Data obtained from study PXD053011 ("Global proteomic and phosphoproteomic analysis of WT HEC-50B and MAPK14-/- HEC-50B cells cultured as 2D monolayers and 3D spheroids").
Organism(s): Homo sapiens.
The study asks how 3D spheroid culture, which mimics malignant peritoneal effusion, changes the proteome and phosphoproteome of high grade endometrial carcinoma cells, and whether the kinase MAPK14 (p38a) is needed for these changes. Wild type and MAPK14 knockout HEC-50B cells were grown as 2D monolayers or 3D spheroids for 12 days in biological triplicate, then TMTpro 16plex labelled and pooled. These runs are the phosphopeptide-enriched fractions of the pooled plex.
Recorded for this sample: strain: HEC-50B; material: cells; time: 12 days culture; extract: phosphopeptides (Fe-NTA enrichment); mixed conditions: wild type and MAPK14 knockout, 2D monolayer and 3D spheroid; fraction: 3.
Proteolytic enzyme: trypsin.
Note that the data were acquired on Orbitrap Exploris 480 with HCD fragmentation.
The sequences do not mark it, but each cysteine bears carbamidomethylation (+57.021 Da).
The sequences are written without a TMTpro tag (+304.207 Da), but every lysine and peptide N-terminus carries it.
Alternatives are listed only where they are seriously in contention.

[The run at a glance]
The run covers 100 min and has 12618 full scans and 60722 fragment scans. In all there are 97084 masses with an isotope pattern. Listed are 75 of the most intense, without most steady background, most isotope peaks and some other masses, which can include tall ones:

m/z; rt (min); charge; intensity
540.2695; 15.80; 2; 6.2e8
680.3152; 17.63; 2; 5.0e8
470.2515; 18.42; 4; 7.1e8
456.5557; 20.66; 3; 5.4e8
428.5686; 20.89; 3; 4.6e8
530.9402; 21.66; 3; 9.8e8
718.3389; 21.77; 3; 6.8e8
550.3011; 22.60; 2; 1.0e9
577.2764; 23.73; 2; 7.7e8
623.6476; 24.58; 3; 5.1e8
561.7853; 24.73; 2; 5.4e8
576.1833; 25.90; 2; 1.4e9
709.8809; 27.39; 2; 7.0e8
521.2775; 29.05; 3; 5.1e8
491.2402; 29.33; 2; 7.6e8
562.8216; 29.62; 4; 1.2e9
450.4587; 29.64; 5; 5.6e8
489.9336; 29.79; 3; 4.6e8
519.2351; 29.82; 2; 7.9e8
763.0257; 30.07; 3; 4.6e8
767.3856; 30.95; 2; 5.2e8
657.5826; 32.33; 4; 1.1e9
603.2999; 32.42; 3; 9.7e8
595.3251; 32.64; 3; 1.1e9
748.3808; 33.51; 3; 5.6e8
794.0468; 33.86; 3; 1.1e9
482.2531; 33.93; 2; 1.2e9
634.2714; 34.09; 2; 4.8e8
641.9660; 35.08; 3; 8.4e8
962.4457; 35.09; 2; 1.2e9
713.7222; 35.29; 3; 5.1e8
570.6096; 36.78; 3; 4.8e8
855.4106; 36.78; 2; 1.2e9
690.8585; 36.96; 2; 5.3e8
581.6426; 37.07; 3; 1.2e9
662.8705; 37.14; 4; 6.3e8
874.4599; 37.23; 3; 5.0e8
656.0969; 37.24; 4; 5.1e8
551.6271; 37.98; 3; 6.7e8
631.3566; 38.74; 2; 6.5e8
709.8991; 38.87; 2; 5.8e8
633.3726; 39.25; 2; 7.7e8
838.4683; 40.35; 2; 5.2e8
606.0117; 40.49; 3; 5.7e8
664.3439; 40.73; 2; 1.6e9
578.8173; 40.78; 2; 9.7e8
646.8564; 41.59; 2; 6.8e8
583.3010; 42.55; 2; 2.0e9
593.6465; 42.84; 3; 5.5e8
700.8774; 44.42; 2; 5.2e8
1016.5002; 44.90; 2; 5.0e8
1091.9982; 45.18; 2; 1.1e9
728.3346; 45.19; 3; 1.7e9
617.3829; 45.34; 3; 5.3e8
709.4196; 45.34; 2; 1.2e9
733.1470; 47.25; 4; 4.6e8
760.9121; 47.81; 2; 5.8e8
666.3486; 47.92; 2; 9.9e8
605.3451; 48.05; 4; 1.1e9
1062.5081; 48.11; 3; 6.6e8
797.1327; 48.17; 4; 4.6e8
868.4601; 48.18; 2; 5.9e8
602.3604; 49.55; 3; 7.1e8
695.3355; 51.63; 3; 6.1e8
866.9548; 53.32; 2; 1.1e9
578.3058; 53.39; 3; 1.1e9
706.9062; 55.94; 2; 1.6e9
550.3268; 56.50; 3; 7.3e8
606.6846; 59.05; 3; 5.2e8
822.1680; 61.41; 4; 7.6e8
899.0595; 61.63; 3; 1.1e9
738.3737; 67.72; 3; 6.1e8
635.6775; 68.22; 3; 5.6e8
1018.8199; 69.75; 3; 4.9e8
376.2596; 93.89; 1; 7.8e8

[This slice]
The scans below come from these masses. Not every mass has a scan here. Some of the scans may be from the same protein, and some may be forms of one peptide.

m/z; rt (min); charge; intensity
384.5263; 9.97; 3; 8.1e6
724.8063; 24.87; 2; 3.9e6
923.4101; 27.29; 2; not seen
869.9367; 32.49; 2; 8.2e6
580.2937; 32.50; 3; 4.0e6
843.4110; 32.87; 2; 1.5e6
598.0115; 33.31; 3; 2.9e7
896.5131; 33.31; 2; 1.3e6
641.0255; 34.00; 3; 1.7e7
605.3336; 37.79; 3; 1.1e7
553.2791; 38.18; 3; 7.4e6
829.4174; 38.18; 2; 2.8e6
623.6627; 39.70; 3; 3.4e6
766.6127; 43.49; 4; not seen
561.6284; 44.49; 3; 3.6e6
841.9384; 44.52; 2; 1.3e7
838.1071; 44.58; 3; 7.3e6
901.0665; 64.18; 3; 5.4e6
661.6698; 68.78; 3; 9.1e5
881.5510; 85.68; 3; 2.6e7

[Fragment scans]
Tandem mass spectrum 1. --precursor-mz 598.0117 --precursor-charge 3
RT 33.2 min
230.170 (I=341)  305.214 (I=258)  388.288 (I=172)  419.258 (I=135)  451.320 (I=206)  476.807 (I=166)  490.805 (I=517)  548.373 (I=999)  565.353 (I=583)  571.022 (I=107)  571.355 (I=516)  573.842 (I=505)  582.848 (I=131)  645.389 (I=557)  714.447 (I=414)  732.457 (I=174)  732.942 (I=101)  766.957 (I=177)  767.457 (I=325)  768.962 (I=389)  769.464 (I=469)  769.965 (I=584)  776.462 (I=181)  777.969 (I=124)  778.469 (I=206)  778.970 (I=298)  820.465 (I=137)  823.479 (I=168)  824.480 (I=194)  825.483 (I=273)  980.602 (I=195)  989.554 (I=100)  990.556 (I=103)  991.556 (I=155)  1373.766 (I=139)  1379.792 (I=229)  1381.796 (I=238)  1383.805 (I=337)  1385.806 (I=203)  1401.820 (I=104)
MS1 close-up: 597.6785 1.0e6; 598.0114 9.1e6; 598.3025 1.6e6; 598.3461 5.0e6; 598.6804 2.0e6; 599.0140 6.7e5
Matched peaks:
y1: 451.320
y2: 548.373
y6: 1373.766
b1: 419.258
b3: 980.602
b3++: 490.805
y4-H3PO4: 714.447
b5-H3PO4++: 573.842
precursor-H3PO4+++: 565.353
tag ion: 305.214
Sequences that fit:
1) NKEPS(+79.97)PK: 95%
Source protein: Unconventional myosin-IXa (MYO9A, B2RTY4)

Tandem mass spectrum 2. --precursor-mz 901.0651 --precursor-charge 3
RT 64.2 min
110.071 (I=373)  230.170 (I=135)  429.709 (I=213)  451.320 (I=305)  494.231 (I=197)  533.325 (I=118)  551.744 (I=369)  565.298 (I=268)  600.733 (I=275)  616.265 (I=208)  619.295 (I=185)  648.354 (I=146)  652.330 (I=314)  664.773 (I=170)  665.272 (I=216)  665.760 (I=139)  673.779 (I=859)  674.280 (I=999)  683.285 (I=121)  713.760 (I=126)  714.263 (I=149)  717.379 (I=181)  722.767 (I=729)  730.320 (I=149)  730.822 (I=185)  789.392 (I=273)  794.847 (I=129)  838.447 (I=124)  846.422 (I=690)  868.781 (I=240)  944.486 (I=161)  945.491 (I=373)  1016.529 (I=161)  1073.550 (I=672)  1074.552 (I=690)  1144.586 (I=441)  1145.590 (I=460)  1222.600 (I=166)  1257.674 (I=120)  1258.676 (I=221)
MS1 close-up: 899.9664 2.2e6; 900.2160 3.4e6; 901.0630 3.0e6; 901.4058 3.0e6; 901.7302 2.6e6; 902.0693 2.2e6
Matched peaks:
y5: 619.295
y8: 846.422
y9: 945.491
y10: 1016.529
y11: 1073.550
y12: 1144.586
y13: 1257.674
b2: 565.298
b3: 652.330
b4: 789.392
b7++: 600.733
b9++: 722.767
b5-H3PO4++: 429.709
b6-H3PO4++: 494.231
b7-H3PO4++: 551.744
b8-H3PO4++: 616.265
b9-H3PO4++: 673.779
b9-H2O++: 713.760
b10-H3PO4++: 730.320
imm H: 110.071
b9-H3PO4++ M+1: 674.280
b9-H2O++ M+1: 714.263
b10-H3PO4++ M+1: 730.822
y11 M+1: 1074.552
y12 M+1: 1145.590
Sequences that fit:
1) MESHS(+79.97)EDEDLAGAVGGLGWNSR: 95%
Source protein: Protein HEXIM2 (HEXIM2, Q96MH2)

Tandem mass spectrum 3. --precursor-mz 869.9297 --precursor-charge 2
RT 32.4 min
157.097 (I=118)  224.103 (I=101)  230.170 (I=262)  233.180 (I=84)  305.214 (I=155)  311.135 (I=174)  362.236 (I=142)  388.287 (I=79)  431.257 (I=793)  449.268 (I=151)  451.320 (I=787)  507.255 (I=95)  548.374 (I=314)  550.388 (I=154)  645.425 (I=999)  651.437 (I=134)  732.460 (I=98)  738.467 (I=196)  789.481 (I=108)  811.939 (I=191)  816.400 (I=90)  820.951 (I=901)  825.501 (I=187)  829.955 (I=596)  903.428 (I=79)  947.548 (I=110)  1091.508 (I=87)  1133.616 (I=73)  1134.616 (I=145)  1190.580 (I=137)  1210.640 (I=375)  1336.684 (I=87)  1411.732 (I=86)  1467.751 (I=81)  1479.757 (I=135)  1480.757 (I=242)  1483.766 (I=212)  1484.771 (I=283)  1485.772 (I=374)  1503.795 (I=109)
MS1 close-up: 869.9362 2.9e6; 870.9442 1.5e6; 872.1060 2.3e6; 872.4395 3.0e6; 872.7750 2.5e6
Matched peaks:
y1: 451.320
y2: 550.388
y3: 651.437
y4: 738.467
y5: 825.501
y8: 1210.640
b1: 362.236
b2-H3PO4: 431.257
b5-H3PO4: 816.400
b6-H3PO4: 903.428
b8-H3PO4: 1091.508
b9-H3PO4: 1190.580
precursor-H3PO4++: 820.951
tag ion: 305.214
Sequences that fit:
1) GS(+79.97)PCQSSTVK: 90%
Source protein: Unconventional myosin-IXa (MYO9A, B2RTY4)

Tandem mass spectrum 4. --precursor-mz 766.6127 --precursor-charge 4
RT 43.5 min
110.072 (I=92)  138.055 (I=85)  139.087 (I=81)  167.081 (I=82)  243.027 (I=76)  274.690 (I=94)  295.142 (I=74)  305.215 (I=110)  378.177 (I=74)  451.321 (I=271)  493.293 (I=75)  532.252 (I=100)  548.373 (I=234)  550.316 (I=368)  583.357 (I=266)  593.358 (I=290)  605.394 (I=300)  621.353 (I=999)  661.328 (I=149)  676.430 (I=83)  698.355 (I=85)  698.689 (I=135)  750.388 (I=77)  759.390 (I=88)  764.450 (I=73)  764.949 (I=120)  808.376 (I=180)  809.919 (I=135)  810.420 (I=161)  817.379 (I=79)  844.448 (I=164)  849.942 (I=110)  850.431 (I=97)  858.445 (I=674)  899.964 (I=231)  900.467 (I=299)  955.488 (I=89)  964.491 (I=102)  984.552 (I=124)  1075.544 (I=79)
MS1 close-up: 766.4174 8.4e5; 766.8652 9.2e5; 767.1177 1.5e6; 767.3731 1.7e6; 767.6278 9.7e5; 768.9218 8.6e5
Matched peaks:
y5: 583.357
y10: 984.552
y15++: 809.919
y16++: 858.445
b2: 493.293
b3: 550.316
b4: 621.353
y17-H3PO4++: 899.964
b7-H3PO4: 844.448
a4: 593.358
imm H: 110.072
tag ion: 305.215
y15++ M+1: 810.420
y17-H3PO4++ M+1: 900.467
Sequences that fit:
1) TSGAPGS(+79.97)PQT(+79.97)PPERHDSGGSLPLTPR: 90%
Source protein: Protein HEXIM2 (HEXIM2, Q96MH2)

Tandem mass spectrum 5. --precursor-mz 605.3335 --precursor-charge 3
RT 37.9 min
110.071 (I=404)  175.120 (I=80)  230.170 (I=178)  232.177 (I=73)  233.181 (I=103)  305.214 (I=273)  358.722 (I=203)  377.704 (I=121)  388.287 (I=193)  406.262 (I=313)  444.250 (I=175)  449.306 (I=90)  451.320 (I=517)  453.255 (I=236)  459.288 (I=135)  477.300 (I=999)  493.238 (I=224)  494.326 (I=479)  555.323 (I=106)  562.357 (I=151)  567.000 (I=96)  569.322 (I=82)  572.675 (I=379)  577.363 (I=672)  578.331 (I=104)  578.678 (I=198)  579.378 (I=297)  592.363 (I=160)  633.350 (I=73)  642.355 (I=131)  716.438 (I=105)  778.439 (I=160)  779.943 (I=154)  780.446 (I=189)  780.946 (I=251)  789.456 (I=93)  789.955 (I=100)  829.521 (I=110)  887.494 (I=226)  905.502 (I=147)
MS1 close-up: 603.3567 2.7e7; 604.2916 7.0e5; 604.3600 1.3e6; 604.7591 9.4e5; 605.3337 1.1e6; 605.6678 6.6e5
Matched peaks:
y1: 451.320
y2: 579.378
y3: 716.438
y3++: 358.722
y4: 829.521
b5++: 493.238
y2-NH3: 562.357
b5-H3PO4: 887.494
b5-H3PO4++: 444.250
b7-H3PO4++: 569.322
b8-H3PO4++: 633.350
precursor-H3PO4+++: 572.675
imm H: 110.071
tag ion: 305.214
Sequences that fit:
1) RS(+79.97)LEDLHQK: 99%
Source protein: Unconventional myosin-IXa (MYO9A, B2RTY4)

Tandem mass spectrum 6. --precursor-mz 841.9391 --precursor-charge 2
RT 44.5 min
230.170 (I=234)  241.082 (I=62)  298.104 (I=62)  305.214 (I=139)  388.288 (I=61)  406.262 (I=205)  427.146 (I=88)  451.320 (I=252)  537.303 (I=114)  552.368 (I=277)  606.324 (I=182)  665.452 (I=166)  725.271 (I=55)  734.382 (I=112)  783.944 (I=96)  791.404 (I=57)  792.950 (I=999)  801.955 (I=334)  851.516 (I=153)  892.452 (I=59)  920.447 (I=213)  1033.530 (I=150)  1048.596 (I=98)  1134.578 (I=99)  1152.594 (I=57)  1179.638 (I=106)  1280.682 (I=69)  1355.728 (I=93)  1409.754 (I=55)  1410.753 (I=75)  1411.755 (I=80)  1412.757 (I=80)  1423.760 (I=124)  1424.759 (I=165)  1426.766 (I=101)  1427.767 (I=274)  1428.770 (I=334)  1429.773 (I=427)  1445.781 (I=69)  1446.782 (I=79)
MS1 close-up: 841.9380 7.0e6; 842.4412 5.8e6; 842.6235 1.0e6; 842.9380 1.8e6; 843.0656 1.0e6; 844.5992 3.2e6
Matched peaks:
y1: 451.320
y2: 552.368
y3: 665.452
y5: 851.516
b1: 406.262
b2: 537.303
y7-H3PO4: 1048.596
y8-H3PO4: 1179.638
b3-H3PO4: 606.324
b4-H3PO4: 734.382
b5-H3PO4: 791.404
b6-H3PO4: 920.447
b7-H3PO4: 1033.530
b8-H3PO4: 1134.578
precursor-H3PO4++: 792.950
tag ion: 305.214
Sequences that fit:
1) TMS(+79.97)QGEITK: 99%
Source protein: Unconventional myosin-IXa (MYO9A, B2RTY4)

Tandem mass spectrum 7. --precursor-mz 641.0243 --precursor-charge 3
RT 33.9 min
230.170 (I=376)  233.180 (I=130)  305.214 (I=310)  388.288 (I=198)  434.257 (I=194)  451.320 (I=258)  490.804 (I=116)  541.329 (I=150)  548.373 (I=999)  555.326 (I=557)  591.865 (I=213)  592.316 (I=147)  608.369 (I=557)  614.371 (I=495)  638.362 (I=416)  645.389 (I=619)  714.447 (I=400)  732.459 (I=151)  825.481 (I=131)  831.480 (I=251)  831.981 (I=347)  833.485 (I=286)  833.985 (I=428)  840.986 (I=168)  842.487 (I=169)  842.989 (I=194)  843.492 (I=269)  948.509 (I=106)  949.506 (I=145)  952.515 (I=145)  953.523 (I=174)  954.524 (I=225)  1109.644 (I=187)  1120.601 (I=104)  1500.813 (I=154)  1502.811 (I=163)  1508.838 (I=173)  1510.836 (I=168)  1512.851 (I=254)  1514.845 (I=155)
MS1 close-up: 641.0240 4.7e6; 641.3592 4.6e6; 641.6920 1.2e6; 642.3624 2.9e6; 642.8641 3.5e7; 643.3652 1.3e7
Compared with scan 1, this peptide measures about 129.04 Da heavier. Recurring here: scan 1's y1 and y2. Shifted by that mass, divided by the ion's charge: that scan's b3 to 1109.644 (b4 here), b3++ to 555.326 (b4++ here).
Matched peaks:
y1: 451.320
y2: 548.373
b1: 434.257
b3++: 490.804
b4: 1109.644
b4++: 555.326
y4-H3PO4: 714.447
y5-H3PO4: 843.492
b6-H3PO4++: 638.362
precursor-H3PO4+++: 608.369
tag ion: 305.214
Sequences that fit:
1) ENKEPS(+79.97)PK: 99%
Source protein: Unconventional myosin-IXa (MYO9A, B2RTY4)

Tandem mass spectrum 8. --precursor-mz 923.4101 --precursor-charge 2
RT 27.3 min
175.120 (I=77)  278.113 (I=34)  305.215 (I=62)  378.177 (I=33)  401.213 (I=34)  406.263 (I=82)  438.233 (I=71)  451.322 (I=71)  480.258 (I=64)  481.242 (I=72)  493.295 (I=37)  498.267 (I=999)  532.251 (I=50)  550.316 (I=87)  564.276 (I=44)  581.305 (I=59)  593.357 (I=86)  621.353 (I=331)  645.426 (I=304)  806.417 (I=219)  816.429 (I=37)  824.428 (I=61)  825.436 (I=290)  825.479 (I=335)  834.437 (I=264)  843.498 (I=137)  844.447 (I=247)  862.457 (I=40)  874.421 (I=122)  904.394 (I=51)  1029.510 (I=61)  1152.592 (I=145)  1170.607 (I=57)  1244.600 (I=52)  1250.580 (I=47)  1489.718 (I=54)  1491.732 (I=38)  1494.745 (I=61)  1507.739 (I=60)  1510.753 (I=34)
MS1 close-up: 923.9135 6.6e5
Against scan 4, this peptide measures about 1217.62 Da lighter. Shared peaks include that scan's b2, b3 and b4.
Matched peaks:
y1: 175.120
y3: 401.213
y4: 498.267
y7: 904.394
b1: 406.263
b2: 493.295
b3: 550.316
b4: 621.353
y4-H2O: 480.258
y4-NH3: 481.242
y5-H3PO4: 581.305
y7-H3PO4: 806.417
b7-H3PO4: 844.447
b10-H3PO4: 1250.580
a4: 593.357
precursor-H3PO4++: 874.421
tag ion: 305.215
Sequences that fit:
1) TSGAPGS(+79.97)PQT(+79.97)PPER: 99%
Source protein: Protein HEXIM2 (HEXIM2, Q96MH2)

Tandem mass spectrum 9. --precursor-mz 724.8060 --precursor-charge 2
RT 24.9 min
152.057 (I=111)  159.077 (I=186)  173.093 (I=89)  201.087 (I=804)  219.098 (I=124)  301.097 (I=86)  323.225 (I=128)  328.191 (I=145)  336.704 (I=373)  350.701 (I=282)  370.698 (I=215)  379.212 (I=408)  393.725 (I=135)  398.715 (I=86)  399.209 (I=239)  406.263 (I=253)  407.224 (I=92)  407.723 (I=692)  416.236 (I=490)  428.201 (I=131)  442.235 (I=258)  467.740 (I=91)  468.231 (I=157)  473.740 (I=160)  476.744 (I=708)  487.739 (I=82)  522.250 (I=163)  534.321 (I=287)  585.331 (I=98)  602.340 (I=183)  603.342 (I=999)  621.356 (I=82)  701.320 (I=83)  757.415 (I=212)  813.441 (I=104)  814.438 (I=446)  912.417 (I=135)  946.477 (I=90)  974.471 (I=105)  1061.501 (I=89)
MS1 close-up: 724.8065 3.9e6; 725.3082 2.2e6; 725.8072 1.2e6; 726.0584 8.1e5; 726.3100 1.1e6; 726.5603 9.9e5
Matched peaks:
y2: 219.098
b1: 406.263
b2: 534.321
b3: 701.320
b6: 912.417
y2-H2O: 201.087
b3-H3PO4: 603.342
b5-H3PO4: 757.415
b6-H3PO4: 814.438
b7-H3PO4: 974.471
b8-H3PO4: 1061.501
Sequences that fit:
1) TQS(+79.97)PGGCSAEA: 99%
Source protein: Protein HEXIM2 (HEXIM2, Q96MH2)

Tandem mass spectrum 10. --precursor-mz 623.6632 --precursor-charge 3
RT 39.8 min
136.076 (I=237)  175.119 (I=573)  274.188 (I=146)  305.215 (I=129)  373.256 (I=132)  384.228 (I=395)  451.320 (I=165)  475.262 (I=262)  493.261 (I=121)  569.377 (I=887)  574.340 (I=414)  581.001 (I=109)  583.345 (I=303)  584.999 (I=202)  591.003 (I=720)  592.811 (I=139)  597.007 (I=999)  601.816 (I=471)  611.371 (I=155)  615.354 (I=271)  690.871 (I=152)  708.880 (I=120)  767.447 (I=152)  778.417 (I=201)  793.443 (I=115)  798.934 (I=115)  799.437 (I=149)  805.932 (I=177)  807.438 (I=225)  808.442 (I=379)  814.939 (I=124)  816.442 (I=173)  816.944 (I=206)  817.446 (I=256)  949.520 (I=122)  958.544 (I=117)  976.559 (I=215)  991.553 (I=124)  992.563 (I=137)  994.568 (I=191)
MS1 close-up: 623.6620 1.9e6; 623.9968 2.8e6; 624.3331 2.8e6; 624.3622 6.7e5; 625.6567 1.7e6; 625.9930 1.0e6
Matched peaks:
y1: 175.119
y2: 274.188
y3: 373.256
y5: 569.377
b6: 949.520
b6++: 475.262
y10-H3PO4: 976.559
b3-NH3: 615.354
b4-NH3: 778.417
b9-H3PO4++: 601.816
precursor-H3PO4+++: 591.003
imm Y: 136.076
tag ion: 305.215
Sequences that fit:
1) RGNYPGPSS(+79.97)PVVVR: 85%
2) RGNYPGPS(+79.97)SPVVVR: 5%
Source protein: Unconventional myosin-IXa (MYO9A, B2RTY4)

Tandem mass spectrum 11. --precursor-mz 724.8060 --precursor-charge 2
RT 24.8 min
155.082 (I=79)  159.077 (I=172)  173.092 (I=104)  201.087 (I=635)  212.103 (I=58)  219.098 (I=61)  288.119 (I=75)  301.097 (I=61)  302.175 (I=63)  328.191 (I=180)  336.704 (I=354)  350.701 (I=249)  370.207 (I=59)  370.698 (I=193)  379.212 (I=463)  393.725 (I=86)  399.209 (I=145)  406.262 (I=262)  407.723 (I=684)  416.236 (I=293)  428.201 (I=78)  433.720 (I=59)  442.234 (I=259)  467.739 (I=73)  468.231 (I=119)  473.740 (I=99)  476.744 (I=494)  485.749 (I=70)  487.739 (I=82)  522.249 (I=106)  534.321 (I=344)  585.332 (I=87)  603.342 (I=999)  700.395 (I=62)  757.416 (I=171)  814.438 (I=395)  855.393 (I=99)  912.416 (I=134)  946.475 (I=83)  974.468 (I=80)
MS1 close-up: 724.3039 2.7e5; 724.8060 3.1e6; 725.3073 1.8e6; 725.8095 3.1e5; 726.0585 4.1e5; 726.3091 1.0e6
Same precursor as scan 9 and at about the same time. Shared peaks include scan 9's b1, b2, b6 and y2.
Matched peaks:
y2: 219.098
b1: 406.262
b2: 534.321
b5: 855.393
b6: 912.416
y2-H2O: 201.087
b3-H3PO4: 603.342
b4-H3PO4: 700.395
b5-H3PO4: 757.416
b6-H3PO4: 814.438
b7-H3PO4: 974.468
int(PGG): 212.103
int(SAE): 288.119
Sequences that fit:
1) TQS(+79.97)PGGCSAEA: 99%
Source protein: Protein HEXIM2 (HEXIM2, Q96MH2)

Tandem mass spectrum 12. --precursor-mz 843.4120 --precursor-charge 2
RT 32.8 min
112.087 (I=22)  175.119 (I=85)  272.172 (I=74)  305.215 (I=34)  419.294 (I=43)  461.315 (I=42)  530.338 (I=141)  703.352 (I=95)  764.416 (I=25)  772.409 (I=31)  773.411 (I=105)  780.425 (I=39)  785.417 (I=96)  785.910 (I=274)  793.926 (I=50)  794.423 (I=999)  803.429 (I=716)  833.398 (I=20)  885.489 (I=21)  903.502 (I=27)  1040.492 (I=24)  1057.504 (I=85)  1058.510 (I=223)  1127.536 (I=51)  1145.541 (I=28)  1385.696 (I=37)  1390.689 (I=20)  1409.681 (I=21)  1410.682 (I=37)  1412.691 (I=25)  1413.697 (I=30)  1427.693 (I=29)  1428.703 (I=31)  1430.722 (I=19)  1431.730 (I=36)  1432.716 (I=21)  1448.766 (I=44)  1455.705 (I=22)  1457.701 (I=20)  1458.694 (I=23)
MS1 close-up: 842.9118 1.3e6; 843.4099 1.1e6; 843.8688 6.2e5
Matched peaks: no assignments
Sequences that fit: no peptide assigned

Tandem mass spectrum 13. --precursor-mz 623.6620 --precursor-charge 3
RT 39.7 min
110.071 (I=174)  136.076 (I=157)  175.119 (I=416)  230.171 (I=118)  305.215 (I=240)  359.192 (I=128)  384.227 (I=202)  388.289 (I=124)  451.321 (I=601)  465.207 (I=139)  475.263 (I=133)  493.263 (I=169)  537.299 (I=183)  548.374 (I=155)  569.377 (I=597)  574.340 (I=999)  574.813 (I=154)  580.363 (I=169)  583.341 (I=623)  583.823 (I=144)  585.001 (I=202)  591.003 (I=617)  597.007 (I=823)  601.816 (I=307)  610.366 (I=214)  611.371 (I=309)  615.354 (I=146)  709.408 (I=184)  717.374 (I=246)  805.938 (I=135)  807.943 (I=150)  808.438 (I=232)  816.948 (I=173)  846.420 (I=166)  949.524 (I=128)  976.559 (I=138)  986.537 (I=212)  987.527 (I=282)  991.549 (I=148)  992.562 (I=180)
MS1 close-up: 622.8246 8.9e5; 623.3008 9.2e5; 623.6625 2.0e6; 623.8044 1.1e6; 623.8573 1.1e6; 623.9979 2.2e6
The same precursor as scan 10 and at about the same time. Shared peaks include scan 10's b6, b6++, y1 and y5.
Matched peaks:
y1: 175.119
y5: 569.377
b6: 949.524
b6++: 475.263
y10-H3PO4: 976.559
b3-NH3: 615.354
b9-H3PO4++: 601.816
precursor-H3PO4+++: 591.003
imm Y: 136.076
tag ion: 305.215
Sequences that fit:
1) RGNYPGPSS(+79.97)PVVVR: 80%
2) RGNYPGPS(+79.97)SPVVVR: 10%
Source protein: Unconventional myosin-IXa (MYO9A, B2RTY4)

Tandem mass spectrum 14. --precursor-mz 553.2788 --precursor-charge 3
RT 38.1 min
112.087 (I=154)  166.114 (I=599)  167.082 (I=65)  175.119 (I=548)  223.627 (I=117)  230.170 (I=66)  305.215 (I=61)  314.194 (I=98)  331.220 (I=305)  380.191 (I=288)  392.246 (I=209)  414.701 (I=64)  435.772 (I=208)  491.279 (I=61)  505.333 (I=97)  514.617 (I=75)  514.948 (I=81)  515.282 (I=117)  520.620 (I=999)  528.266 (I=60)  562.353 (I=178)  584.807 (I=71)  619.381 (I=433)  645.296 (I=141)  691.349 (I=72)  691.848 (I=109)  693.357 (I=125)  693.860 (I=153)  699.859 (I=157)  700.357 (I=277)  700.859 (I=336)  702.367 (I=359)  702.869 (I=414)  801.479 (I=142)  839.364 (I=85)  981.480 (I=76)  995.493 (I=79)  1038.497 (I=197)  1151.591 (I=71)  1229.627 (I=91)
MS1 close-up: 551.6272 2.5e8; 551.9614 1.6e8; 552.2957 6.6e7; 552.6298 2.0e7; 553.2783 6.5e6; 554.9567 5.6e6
Matched peaks:
y1: 175.119
y2: 331.220
y2++: 166.114
y3++: 223.627
y6++: 380.191
b1: 392.246
b2: 505.333
b3: 562.353
y2-NH3: 314.194
y5-NH3: 645.296
y7-H3PO4++: 414.701
y10-H3PO4++: 528.266
y11-H3PO4++: 584.807
b6-H3PO4: 801.479
b10-H3PO4: 1229.627
precursor-H3PO4+++: 520.620
imm R-NH3: 112.087
tag ion: 305.215
Sequences that fit:
1) SLGGIS(+79.97)PSEDRR: 99%
Source protein: Unconventional myosin-IXa (MYO9A, B2RTY4)

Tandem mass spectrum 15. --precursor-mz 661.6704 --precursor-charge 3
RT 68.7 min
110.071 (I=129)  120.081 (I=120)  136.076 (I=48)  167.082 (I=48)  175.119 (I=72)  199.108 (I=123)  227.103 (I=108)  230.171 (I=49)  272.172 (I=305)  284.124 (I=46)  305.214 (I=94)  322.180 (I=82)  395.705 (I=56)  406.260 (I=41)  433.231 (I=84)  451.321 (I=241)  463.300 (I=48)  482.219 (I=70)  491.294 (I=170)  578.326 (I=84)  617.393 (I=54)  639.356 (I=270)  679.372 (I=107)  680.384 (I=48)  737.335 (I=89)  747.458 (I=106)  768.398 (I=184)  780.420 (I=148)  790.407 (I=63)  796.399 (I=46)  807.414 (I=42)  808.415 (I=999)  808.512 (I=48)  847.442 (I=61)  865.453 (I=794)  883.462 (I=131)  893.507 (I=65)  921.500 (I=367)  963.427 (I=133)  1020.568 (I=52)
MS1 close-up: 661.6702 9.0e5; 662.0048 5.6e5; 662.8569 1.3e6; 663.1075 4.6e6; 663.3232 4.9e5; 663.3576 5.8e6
Matched peaks:
y1: 175.119
y2: 272.172
y6: 737.335
y8: 963.427
y8++: 482.219
b1: 491.294
b2: 578.326
b3: 679.372
b4: 808.415
b5: 921.500
b6: 1020.568
y6-H3PO4: 639.356
y7-H3PO4: 768.398
y8-H3PO4: 865.453
y8-H3PO4++: 433.231
b4-H2O: 790.407
a1: 463.300
a4: 780.420
a5: 893.507
int(PE-CO): 199.108
int(PE): 227.103
int(PEG): 284.124
tag ion: 305.214
Sequences that fit:
1) WSTELVPEGLQS(+79.97)PR: 99%
Source protein: Unconventional myosin-IXa (MYO9A, B2RTY4)

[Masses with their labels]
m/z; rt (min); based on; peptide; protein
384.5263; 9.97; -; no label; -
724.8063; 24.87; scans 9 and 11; TQS(+79.97)PGGCSAEA; HEXIM2
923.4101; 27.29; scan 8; TSGAPGS(+79.97)PQT(+79.97)PPER; HEXIM2
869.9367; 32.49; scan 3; GS(+79.97)PCQSSTVK; MYO9A
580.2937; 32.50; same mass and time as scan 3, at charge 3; GS(+79.97)PCQSSTVK; MYO9A
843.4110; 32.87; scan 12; no label; -
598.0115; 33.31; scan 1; NKEPS(+79.97)PK; MYO9A
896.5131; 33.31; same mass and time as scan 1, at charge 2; NKEPS(+79.97)PK; MYO9A
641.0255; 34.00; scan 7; ENKEPS(+79.97)PK; MYO9A
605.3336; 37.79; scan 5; RS(+79.97)LEDLHQK; MYO9A
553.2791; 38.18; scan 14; SLGGIS(+79.97)PSEDRR; MYO9A
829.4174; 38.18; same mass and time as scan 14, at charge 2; SLGGIS(+79.97)PSEDRR; MYO9A
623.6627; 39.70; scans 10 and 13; RGNYPGPSS(+79.97)PVVVR (site uncertain); MYO9A
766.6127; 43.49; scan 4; TSGAPGS(+79.97)PQT(+79.97)PPERHDSGGSLPLTPR; HEXIM2
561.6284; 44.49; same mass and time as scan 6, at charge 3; TMS(+79.97)QGEITK; MYO9A
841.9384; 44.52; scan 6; TMS(+79.97)QGEITK; MYO9A
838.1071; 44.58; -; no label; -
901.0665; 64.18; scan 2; MESHS(+79.97)EDEDLAGAVGGLGWNSR; HEXIM2
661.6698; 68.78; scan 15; WSTELVPEGLQS(+79.97)PR; MYO9A
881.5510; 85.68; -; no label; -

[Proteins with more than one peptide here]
- Scans 1, 3, 5, 6, 7, 10, 13, 14 and 15: 8 peptides of Unconventional myosin-IXa (MYO9A, B2RTY4). These scans cover residues 1257-1265, 1294-1319, 1609-1618, 1731-1739, 1824-1831 and 2286-2299 of its 2548 residues.
- Scans 2, 4, 8, 9 and 11: 4 peptides of Protein HEXIM2 (HEXIM2, Q96MH2). These scans cover residues 23-70 and 74-84 of its 286 residues.